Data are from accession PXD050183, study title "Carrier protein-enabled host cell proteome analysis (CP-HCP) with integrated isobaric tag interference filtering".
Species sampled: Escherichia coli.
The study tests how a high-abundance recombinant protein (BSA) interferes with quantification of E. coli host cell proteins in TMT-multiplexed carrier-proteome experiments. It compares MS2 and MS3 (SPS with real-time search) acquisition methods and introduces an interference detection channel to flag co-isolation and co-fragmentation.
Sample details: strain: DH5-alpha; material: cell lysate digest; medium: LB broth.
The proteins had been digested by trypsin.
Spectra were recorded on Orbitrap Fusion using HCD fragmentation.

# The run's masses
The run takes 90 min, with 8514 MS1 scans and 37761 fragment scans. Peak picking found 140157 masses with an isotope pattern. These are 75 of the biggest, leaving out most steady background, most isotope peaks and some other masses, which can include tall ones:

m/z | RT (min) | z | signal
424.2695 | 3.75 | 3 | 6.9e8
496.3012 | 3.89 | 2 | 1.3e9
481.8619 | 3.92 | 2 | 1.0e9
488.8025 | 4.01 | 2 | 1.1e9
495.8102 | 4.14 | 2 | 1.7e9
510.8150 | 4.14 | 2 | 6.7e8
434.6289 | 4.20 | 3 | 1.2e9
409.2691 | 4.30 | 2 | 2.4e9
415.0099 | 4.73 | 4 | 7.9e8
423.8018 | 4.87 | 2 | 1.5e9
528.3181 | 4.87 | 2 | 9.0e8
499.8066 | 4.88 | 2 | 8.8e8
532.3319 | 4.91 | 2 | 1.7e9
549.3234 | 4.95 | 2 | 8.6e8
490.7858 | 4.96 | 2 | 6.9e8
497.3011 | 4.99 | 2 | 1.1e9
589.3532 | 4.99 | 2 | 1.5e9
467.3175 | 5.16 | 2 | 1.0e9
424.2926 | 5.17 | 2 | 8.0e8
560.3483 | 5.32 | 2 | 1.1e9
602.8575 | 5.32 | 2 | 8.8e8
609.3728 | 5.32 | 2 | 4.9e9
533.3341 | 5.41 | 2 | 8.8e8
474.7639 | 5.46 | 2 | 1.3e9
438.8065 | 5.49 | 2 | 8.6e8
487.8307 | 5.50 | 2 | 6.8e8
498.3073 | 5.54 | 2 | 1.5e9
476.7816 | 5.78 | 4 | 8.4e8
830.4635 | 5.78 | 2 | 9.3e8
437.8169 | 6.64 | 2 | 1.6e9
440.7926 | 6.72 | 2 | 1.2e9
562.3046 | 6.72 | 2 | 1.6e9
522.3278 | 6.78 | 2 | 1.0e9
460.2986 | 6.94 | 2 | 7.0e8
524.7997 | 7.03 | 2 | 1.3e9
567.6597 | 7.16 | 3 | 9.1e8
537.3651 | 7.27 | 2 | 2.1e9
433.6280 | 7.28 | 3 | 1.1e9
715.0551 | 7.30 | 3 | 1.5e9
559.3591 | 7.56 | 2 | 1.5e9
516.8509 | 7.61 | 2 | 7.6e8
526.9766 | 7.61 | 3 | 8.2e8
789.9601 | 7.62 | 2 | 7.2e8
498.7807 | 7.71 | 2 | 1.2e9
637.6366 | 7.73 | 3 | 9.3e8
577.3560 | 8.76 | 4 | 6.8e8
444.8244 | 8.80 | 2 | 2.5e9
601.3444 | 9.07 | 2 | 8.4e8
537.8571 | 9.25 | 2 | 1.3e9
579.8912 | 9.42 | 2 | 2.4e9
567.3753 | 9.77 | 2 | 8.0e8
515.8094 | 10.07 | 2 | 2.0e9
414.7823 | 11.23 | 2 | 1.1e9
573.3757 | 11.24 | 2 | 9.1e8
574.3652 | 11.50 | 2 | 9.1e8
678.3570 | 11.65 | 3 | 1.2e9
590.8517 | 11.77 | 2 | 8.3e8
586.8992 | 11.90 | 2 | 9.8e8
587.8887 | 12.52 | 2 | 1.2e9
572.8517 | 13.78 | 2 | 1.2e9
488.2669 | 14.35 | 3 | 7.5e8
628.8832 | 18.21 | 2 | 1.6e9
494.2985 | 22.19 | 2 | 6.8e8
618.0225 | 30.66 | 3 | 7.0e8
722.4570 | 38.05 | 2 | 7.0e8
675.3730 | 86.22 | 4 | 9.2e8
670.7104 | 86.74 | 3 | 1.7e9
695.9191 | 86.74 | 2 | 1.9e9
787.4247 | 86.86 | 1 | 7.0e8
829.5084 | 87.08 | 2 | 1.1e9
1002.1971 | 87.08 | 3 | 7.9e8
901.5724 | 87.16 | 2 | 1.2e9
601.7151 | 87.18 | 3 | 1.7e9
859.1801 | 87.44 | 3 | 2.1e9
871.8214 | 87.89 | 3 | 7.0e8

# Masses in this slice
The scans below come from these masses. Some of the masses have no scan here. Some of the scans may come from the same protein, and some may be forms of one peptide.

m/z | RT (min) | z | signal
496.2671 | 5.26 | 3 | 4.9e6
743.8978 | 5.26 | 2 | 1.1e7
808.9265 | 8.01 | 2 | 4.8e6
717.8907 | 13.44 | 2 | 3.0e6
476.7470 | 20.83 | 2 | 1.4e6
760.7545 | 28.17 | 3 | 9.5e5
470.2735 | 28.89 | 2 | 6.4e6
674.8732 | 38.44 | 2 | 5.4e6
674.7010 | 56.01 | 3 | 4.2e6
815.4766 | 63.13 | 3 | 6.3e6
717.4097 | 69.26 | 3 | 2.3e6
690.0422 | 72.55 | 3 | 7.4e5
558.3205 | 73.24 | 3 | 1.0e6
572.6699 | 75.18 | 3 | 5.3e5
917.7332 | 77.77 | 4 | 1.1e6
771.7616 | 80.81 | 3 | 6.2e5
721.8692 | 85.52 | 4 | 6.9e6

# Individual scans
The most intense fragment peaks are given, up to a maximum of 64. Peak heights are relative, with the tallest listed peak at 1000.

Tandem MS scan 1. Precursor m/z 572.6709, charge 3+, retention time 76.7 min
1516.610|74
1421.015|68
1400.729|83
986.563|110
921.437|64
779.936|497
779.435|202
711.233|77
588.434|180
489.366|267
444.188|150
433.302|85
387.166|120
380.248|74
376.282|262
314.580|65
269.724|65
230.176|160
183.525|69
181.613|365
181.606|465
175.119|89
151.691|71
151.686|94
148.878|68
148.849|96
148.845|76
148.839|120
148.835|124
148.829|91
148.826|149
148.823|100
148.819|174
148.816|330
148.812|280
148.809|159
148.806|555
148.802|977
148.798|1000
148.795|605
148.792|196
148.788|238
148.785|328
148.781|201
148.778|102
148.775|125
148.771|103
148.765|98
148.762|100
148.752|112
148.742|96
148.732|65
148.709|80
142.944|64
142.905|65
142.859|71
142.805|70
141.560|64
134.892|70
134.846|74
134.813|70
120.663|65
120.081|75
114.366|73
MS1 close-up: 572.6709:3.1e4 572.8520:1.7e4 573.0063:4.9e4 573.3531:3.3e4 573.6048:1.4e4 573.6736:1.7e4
Match: unassigned

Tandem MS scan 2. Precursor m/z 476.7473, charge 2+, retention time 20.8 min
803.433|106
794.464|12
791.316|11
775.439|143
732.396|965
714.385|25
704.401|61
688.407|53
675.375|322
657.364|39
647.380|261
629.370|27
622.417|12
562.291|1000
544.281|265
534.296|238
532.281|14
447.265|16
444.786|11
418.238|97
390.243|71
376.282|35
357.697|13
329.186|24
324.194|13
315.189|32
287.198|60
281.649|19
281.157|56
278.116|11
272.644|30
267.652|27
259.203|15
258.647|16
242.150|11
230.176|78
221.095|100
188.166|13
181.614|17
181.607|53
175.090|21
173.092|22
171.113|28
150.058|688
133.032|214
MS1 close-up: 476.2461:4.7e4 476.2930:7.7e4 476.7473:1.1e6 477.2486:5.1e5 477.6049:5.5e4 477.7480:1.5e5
Match: (+229.16)-GMGSLGAM - high, 98%
Fragment assignments: [(150.058, "y1"), (221.095, "y2"), (278.116, "y3"), (287.198, "b1"), (418.238, "b2"), (562.291, "b4"), (675.375, "b5"), (732.396, "b6"), (803.433, "b7"), (544.281, "b4-H2O"), (657.364, "b5-H2O"), (714.385, "b6-H2O"), (259.203, "a1"), (390.243, "a2"), (447.265, "a3"), (534.296, "a4"), (647.380, "a5"), (704.401, "a6"), (775.439, "a7"), (171.113, "internal LG"), (242.150, "internal LGA"), (329.186, "internal SLGA")]

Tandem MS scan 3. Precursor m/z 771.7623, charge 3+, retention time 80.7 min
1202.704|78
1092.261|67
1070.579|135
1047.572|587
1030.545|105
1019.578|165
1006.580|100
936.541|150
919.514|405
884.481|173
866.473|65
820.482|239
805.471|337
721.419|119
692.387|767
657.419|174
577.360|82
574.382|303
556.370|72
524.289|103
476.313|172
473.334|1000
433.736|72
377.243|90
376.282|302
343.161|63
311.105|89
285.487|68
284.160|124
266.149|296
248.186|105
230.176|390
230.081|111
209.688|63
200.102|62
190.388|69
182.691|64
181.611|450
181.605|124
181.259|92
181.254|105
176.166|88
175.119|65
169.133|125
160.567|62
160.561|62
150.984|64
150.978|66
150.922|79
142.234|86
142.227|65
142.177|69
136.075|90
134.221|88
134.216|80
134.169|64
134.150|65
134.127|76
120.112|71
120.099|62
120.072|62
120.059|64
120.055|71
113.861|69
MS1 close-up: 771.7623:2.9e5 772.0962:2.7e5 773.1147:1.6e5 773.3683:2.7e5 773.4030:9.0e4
Match: (+229.16)-FVTDLNQPVSVYM(+15.99)TPK(+229.16) - high, 99%
Fragment assignments: [(376.282, "y1"), (473.334, "y2"), (574.382, "y3"), (721.419, "y4"), (884.481, "y5"), (1070.579, "y7"), (377.243, "b1"), (476.313, "b2"), (577.360, "b3"), (692.387, "b4"), (805.471, "b5"), (919.514, "b6"), (1047.572, "b7"), (556.370, "y3-H2O"), (657.419, "y4-CH4SO"), (820.482, "y5-CH4SO"), (866.473, "y5-H2O"), (433.736, "y5-H2O^2"), (1006.580, "y7-CH4SO"), (1202.704, "y9-CH4SO"), (1030.545, "b7-NH3"), (1019.578, "a7"), (136.075, "immonium Y")]

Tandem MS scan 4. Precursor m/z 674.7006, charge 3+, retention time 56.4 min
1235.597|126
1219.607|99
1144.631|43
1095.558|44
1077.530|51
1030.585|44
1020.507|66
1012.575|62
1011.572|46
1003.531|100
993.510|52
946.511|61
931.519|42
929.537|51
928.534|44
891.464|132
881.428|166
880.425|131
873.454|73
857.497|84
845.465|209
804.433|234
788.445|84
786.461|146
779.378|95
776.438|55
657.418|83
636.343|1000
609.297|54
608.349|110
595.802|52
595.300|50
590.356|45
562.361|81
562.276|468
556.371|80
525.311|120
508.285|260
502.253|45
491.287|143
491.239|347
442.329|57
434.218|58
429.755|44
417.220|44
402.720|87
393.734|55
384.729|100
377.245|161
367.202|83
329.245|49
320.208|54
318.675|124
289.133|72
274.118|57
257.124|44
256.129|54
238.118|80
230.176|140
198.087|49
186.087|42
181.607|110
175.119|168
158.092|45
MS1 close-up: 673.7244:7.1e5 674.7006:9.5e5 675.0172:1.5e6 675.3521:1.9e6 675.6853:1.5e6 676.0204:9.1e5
Match: (+229.16)-VLNTEAATLTSQFNQR - high, 99%
Fragment assignments: [(175.119, "y1"), (417.220, "y3"), (779.378, "y6"), (880.425, "y7"), (993.510, "y8"), (329.245, "b1"), (442.329, "b2"), (556.371, "b3"), (657.418, "b4"), (786.461, "b5"), (857.497, "b6"), (928.534, "b7"), (158.092, "y1-NH3"), (1077.530, "y9-NH3"), (1219.607, "y11-NH3"), (1011.572, "b8-H2O"), (929.537, "b7 isotope")]

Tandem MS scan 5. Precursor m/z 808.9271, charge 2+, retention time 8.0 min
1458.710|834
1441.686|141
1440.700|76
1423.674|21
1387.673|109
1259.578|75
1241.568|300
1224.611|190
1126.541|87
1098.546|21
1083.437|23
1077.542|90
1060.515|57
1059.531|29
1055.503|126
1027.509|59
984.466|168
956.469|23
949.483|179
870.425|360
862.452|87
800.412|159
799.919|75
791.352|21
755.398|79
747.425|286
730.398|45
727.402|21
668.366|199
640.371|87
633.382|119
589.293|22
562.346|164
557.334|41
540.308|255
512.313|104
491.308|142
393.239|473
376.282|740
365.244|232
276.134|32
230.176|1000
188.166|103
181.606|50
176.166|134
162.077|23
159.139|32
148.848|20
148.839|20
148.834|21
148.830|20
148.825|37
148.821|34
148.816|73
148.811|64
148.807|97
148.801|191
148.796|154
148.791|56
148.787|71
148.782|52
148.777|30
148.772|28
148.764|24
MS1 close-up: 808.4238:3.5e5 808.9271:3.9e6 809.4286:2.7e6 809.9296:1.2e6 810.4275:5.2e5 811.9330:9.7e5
Match: (+229.16)-YFQSDNAADK(+229.16) - high, 99%
Fragment assignments: [(376.282, "y1"), (491.308, "y2"), (562.346, "y3"), (633.382, "y4"), (747.425, "y5"), (862.452, "y6"), (949.483, "y7"), (1077.542, "y8"), (1224.611, "y9"), (393.239, "b1"), (540.308, "b2"), (668.366, "b3"), (755.398, "b4"), (870.425, "b5"), (984.466, "b6"), (1055.503, "b7"), (1126.541, "b8"), (1241.568, "b9"), (730.398, "y5-NH3"), (1059.531, "y8-H2O"), (1060.515, "y8-NH3"), (365.244, "a1"), (512.313, "a2"), (640.371, "a3"), (727.402, "a4"), (956.469, "a6"), (1027.509, "a7"), (1098.546, "a8"), (799.919, "parent-H2O^2"), (800.412, "parent-NH3^2"), (276.134, "internal FQ")]

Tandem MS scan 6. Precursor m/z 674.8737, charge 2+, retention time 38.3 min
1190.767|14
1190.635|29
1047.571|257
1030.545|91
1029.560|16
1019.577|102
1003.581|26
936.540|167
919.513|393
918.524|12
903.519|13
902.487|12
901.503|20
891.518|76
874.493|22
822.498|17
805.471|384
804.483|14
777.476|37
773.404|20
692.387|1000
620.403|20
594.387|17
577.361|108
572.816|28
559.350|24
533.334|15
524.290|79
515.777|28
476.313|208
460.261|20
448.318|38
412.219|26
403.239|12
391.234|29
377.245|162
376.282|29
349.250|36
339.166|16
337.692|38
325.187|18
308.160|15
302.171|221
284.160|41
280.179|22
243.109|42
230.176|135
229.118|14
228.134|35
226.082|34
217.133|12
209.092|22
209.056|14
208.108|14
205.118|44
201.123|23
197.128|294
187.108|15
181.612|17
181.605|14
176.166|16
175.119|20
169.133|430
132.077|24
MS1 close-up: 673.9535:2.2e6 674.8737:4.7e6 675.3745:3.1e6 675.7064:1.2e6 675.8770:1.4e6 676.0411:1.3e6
Against scan 3, the neutral mass is about 964.53 Da lighter. Shared peaks include scan 3's b1, b2, b3, b4, b5, b6 and b7.
Match: (+229.16)-FVTDLNQPVS - high, 99%
Fragment assignments: [(205.118, "y2"), (302.171, "y3"), (377.245, "b1"), (476.313, "b2"), (577.361, "b3"), (692.387, "b4"), (805.471, "b5"), (919.513, "b6"), (1047.571, "b7"), (187.108, "y2-H2O"), (284.160, "y3-H2O"), (412.219, "y4-H2O"), (559.350, "b3-H2O"), (901.503, "b6-H2O"), (902.487, "b6-NH3"), (1029.560, "b7-H2O"), (1030.545, "b7-NH3"), (349.250, "a1"), (448.318, "a2"), (777.476, "a5"), (891.518, "a6"), (1019.577, "a7"), (169.133, "internal PV-CO"), (197.128, "internal PV"), (201.123, "internal VT"), (228.134, "internal LN"), (229.118, "internal DL"), (243.109, "internal NQ"), (325.187, "internal QPV")]

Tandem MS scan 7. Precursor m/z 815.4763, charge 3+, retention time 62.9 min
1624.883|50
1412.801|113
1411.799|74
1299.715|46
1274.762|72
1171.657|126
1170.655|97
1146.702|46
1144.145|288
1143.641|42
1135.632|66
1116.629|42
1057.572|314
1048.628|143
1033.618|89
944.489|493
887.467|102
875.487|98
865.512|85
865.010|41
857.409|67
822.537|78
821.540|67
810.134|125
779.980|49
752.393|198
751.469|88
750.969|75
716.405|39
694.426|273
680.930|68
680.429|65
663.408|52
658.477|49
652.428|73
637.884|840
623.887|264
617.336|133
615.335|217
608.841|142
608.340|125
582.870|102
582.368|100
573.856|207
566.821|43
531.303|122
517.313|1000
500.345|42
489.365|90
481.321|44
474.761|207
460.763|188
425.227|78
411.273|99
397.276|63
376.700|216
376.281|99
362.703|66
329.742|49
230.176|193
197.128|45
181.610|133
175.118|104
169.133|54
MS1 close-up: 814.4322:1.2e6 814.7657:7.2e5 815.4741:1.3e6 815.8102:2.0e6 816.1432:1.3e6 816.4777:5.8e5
Match: (+229.16)-AK(+229.16)YPDLQIIGGNVATAAGAR - high, 99%
Fragment assignments: [(175.118, "y1"), (617.336, "y7"), (716.405, "y8"), (887.467, "y10"), (944.489, "y11"), (1057.572, "y12"), (1170.655, "y13"), (1411.799, "y15"), (658.477, "b2"), (329.742, "b2^2"), (821.540, "b3"), (411.273, "b3^2"), (1033.618, "b5"), (517.313, "b5^2"), (1146.702, "b6"), (573.856, "b6^2"), (1274.762, "b7"), (637.884, "b7^2"), (694.426, "b8^2"), (750.969, "b9^2"), (865.010, "b12^2"), (1135.632, "b19^2"), (751.469, "b9^2 isotope"), (1171.657, "y13 isotope"), (1412.801, "y15 isotope")]

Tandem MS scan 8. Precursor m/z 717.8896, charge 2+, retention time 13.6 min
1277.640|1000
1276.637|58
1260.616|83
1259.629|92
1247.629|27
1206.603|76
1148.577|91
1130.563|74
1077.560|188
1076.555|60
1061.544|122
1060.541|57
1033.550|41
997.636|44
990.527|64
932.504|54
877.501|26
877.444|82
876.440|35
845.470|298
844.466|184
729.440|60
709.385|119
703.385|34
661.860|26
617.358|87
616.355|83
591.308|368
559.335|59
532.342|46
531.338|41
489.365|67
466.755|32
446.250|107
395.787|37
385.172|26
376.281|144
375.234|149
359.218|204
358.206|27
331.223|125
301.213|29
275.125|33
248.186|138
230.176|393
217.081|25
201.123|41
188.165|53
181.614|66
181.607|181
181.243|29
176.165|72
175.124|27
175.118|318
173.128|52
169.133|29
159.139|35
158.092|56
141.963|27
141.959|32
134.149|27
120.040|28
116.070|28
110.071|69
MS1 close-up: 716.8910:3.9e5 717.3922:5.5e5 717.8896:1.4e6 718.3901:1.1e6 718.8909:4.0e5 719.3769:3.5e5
Match: (+229.16)-ESLGLDSESIR - high, 99%
Fragment assignments: [(175.118, "y1"), (375.234, "y3"), (591.308, "y5"), (876.440, "y8"), (1076.555, "y10"), (359.218, "b1"), (446.250, "b2"), (559.335, "b3"), (616.355, "b4"), (729.440, "b5"), (844.466, "b6"), (1060.541, "b8"), (158.092, "y1-NH3"), (358.206, "y3-NH3"), (331.223, "a1"), (531.338, "a3"), (709.385, "parent-NH3^2")]

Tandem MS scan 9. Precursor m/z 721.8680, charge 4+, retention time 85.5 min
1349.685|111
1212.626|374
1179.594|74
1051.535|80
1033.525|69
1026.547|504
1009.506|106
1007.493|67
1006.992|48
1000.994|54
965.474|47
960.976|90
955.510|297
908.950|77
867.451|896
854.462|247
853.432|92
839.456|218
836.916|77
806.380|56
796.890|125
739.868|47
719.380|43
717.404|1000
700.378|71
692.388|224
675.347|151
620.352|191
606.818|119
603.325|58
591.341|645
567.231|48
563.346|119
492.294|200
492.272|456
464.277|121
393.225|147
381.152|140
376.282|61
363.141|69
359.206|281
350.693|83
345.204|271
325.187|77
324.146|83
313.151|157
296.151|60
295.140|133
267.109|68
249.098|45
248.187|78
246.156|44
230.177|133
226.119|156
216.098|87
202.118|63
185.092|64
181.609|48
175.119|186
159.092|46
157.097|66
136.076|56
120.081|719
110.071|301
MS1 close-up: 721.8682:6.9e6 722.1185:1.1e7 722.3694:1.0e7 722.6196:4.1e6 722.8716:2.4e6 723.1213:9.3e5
Match: (+229.16)-DFVEFPSQINEHWATHPQVFAR - high, 99%
Fragment assignments: [(175.119, "y1"), (246.156, "y2"), (393.225, "y3"), (492.294, "y4"), (620.352, "y5"), (717.404, "y6"), (359.206, "y6^2"), (854.462, "y7"), (955.510, "y8"), (1026.547, "y9"), (1212.626, "y10"), (606.818, "y10^2"), (1349.685, "y11"), (675.347, "y11^2"), (739.868, "y12^2"), (796.890, "y13^2"), (853.432, "y14^2"), (960.976, "y16^2"), (1009.506, "y17^2"), (867.451, "b5"), (1051.535, "b7"), (1179.594, "b8"), (836.916, "b12^2"), (965.474, "b14^2"), (603.325, "y5-NH3"), (700.378, "y6-NH3"), (350.693, "y6-NH3^2"), (908.950, "y15-NH3^2"), (1000.994, "y17-NH3^2"), (1033.525, "b7-H2O"), (1006.992, "b15-H2O^2"), (839.456, "a5"), (157.097, "internal PS-CO"), (185.092, "internal PS"), (216.098, "internal SQ"), (226.119, "internal PQ"), (249.098, "internal EH-H2O"), (267.109, "internal EH"), (295.140, "internal PSQ-H2O"), (296.151, "internal HW-CO"), (313.151, "internal PSQ"), (324.146, "internal HW"), (325.187, "internal PQV"), (363.141, "internal NEH-H2O"), (381.152, "internal NEH"), (567.231, "internal NEHW"), (110.071, "immonium H"), (120.081, "immonium F"), (159.092, "immonium W"), (1007.493, "b15-H2O^2 isotope")]

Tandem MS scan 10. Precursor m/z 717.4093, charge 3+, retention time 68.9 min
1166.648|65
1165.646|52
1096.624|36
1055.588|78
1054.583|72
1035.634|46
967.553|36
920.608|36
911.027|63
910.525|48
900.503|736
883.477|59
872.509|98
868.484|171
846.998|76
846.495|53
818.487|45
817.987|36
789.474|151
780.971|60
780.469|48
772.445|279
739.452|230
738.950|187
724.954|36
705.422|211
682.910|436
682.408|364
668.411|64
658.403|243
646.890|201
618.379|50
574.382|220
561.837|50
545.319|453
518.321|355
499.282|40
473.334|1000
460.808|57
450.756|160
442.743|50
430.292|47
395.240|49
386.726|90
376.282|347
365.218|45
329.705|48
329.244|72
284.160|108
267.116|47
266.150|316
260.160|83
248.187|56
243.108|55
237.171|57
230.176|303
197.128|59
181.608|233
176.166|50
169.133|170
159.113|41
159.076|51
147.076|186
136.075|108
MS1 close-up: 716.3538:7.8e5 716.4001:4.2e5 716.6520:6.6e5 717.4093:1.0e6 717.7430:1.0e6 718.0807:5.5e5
Against scan 3, the neutral mass is about 163.06 Da lighter. Shared peaks include scan 3's y1, y2 and y3.
Match: (+229.16)-VTDLNQPVSVYMTPK(+229.16) - high, 99%
Fragment assignments: [(376.282, "y1"), (473.334, "y2"), (237.171, "y2^2"), (574.382, "y3"), (705.422, "y4"), (868.484, "y5"), (967.553, "y6"), (1054.583, "y7"), (329.244, "b1"), (430.292, "b2"), (545.319, "b3"), (658.403, "b4"), (772.445, "b5"), (900.503, "b6"), (1096.624, "b8"), (883.477, "b6-NH3"), (1165.646, "b9-H2O"), (1166.648, "b9-NH3"), (872.509, "a6"), (136.075, "immonium Y"), (1055.588, "y7 isotope")]

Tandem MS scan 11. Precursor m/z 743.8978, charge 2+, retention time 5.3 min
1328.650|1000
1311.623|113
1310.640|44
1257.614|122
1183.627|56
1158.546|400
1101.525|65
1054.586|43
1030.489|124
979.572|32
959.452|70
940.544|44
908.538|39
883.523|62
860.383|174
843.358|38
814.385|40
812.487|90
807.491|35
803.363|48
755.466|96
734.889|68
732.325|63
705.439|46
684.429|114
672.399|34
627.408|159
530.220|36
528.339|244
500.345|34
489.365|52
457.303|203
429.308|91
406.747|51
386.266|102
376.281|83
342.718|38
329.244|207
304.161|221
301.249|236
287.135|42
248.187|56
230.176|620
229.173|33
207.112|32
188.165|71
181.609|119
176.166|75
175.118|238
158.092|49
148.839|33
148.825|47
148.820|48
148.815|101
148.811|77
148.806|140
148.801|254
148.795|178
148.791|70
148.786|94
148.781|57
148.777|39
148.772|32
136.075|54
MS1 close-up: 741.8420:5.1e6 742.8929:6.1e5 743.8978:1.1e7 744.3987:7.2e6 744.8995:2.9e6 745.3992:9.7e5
Match: (+229.16)-VGAAVGAGAGNEER - high, 99%
Fragment assignments: [(175.118, "y1"), (304.161, "y2"), (732.325, "y7"), (803.363, "y8"), (860.383, "y9"), (959.452, "y10"), (1030.489, "y11"), (1101.525, "y12"), (1158.546, "y13"), (329.244, "b1"), (386.266, "b2"), (457.303, "b3"), (528.339, "b4"), (627.408, "b5"), (684.429, "b6"), (755.466, "b7"), (812.487, "b8"), (883.523, "b9"), (940.544, "b10"), (1054.586, "b11"), (1183.627, "b12"), (158.092, "y1-NH3"), (287.135, "y2-NH3"), (530.220, "y4-NH3"), (843.358, "y9-NH3"), (301.249, "a1"), (429.308, "a3"), (734.889, "parent-H2O^2")]

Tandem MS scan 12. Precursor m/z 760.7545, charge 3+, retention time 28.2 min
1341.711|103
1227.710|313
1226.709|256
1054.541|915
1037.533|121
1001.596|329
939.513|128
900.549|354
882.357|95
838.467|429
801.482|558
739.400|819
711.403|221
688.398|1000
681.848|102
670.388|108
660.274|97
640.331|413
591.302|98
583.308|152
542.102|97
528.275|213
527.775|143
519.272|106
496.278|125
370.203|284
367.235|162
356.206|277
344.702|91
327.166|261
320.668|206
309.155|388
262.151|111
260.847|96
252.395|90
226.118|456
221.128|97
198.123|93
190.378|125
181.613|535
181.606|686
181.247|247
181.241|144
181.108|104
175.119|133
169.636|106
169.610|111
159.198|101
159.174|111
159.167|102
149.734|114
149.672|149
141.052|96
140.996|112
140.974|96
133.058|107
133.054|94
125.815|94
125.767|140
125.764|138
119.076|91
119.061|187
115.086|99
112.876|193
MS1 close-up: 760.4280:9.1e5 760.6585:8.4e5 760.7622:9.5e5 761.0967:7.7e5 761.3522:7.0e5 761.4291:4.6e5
Match: (+229.16)-HESGVVTDPQTVLPTTTLR - high, 99%
Fragment assignments: [(175.119, "y1"), (688.398, "y6"), (344.702, "y6^2"), (801.482, "y7"), (900.549, "y8"), (1001.596, "y9"), (1226.709, "y11"), (1341.711, "y12"), (367.235, "b1"), (496.278, "b2"), (583.308, "b3"), (640.331, "b4"), (320.668, "b4^2"), (739.400, "b5"), (370.203, "b5^2"), (838.467, "b6"), (939.513, "b7"), (1054.541, "b8"), (527.775, "b8^2"), (670.388, "y6-H2O"), (681.848, "b11-H2O^2"), (711.403, "a5"), (198.123, "internal PQ-CO"), (226.118, "internal PQ"), (309.155, "internal PQT-H2O"), (327.166, "internal PQT"), (1227.710, "y11 isotope")]

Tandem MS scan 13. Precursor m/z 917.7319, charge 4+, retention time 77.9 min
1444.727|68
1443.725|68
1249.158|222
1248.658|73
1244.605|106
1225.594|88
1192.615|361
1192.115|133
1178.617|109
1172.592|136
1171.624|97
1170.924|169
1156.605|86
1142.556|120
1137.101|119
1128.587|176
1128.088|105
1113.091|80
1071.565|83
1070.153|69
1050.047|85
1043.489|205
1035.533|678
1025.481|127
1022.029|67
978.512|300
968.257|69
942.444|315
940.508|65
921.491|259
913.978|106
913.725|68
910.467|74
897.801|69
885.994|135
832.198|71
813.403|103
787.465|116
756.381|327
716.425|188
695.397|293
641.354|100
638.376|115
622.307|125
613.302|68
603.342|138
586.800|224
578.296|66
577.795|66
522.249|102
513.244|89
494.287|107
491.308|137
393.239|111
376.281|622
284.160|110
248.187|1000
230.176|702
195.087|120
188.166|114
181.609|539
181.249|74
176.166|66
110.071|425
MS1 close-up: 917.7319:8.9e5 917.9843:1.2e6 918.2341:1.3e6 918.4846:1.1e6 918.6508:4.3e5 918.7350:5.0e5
Match: not identified

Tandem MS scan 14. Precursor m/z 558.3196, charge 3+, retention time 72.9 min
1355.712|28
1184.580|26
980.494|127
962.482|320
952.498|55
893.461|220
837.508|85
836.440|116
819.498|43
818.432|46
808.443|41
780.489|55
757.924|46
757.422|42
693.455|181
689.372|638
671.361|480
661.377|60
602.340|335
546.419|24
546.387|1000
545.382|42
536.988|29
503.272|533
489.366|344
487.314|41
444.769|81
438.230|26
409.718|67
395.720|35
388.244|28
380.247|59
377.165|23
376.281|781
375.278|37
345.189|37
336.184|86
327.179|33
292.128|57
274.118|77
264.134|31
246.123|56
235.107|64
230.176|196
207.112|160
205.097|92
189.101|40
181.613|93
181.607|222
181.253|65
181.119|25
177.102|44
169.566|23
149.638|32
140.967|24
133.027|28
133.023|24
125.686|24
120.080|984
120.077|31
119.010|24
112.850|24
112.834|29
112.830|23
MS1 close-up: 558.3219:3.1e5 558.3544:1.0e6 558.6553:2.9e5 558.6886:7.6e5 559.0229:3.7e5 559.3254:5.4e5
Match: unidentified

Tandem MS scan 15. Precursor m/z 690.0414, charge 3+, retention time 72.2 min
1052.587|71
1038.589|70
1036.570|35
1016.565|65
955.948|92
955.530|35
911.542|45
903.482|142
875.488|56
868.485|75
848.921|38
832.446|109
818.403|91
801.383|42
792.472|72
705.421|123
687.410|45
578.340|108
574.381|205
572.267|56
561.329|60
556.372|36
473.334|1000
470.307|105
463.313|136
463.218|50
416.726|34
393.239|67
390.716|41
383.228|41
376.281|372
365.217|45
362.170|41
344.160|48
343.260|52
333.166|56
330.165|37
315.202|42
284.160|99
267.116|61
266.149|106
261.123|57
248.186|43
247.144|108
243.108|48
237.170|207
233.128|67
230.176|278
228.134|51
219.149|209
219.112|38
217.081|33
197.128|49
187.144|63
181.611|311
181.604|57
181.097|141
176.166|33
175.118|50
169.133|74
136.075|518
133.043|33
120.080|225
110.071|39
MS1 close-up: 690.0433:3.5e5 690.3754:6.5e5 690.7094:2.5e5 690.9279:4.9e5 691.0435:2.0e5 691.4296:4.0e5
Relative to scan 10, the neutral mass is about 82.10 Da lighter. The peaks in common include that scan's y1, y2, y2^2, y3, y4 and y5. Moved by the same mass: that scan's b1 to 247.144 (b2 here), b3 to 463.218 (b4 here), b6 to 818.403 (b7 here).
Match: FVTDLNQPVSVYMTPK(+229.16) - high, 99%
Fragment assignments: [(376.281, "y1"), (473.334, "y2"), (237.170, "y2^2"), (574.381, "y3"), (705.421, "y4"), (868.485, "y5"), (247.144, "b2"), (463.218, "b4"), (818.403, "b7"), (556.372, "y3-H2O"), (687.410, "y4-H2O"), (1036.570, "y7-H2O"), (801.383, "b7-NH3"), (219.149, "a2"), (169.133, "internal PV-CO"), (197.128, "internal PV"), (217.081, "internal TD"), (228.134, "internal LN"), (243.108, "internal NQ"), (266.149, "internal PVS-H2O"), (284.160, "internal PVS"), (330.165, "internal TDL"), (383.228, "internal PVSV"), (120.080, "immonium F"), (136.075, "immonium Y")]

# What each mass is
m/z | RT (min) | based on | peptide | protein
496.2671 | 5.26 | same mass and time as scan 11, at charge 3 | (+229.16)-VGAAVGAGAGNEER | guaB
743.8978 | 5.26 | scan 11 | (+229.16)-VGAAVGAGAGNEER | guaB
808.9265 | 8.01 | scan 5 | (+229.16)-YFQSDNAADK(+229.16) | guaB
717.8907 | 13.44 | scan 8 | (+229.16)-ESLGLDSESIR | dcp
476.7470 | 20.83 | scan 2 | (+229.16)-GMGSLGAM | guaB
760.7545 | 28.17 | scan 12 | (+229.16)-HESGVVTDPQTVLPTTTLR | guaB
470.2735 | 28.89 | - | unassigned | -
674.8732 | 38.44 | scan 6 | (+229.16)-FVTDLNQPVS | guaB
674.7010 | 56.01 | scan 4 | (+229.16)-VLNTEAATLTSQFNQR | dcp
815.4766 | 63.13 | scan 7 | (+229.16)-AK(+229.16)YPDLQIIGGNVATAAGAR | guaB
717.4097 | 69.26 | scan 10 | (+229.16)-VTDLNQPVSVYMTPK(+229.16) | guaB
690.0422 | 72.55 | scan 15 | FVTDLNQPVSVYMTPK(+229.16) | guaB
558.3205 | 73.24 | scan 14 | unassigned | -
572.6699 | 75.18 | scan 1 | unassigned | -
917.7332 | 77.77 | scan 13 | unassigned | -
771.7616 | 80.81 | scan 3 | (+229.16)-FVTDLNQPVSVYM(+15.99)TPK(+229.16) | guaB
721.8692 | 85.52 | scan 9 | (+229.16)-DFVEFPSQINEHWATHPQVFAR | dcp

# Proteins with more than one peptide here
- Scans 2, 3, 5, 6, 7, 10, 11, 12 and 15: 8 peptides of Inosine-5'-monophosphate dehydrogenase (guaB, P0ADG8). These scans cover residues 89-107, 141-156, 220-233, 266-285, 387-394 and 402-411 of its 488 residues.
- Scans 4, 8 and 9: 3 peptides of Dipeptidyl carboxypeptidase (dcp, P24171). These scans cover residues 124-134, 160-175 and 496-517 of its 681 residues.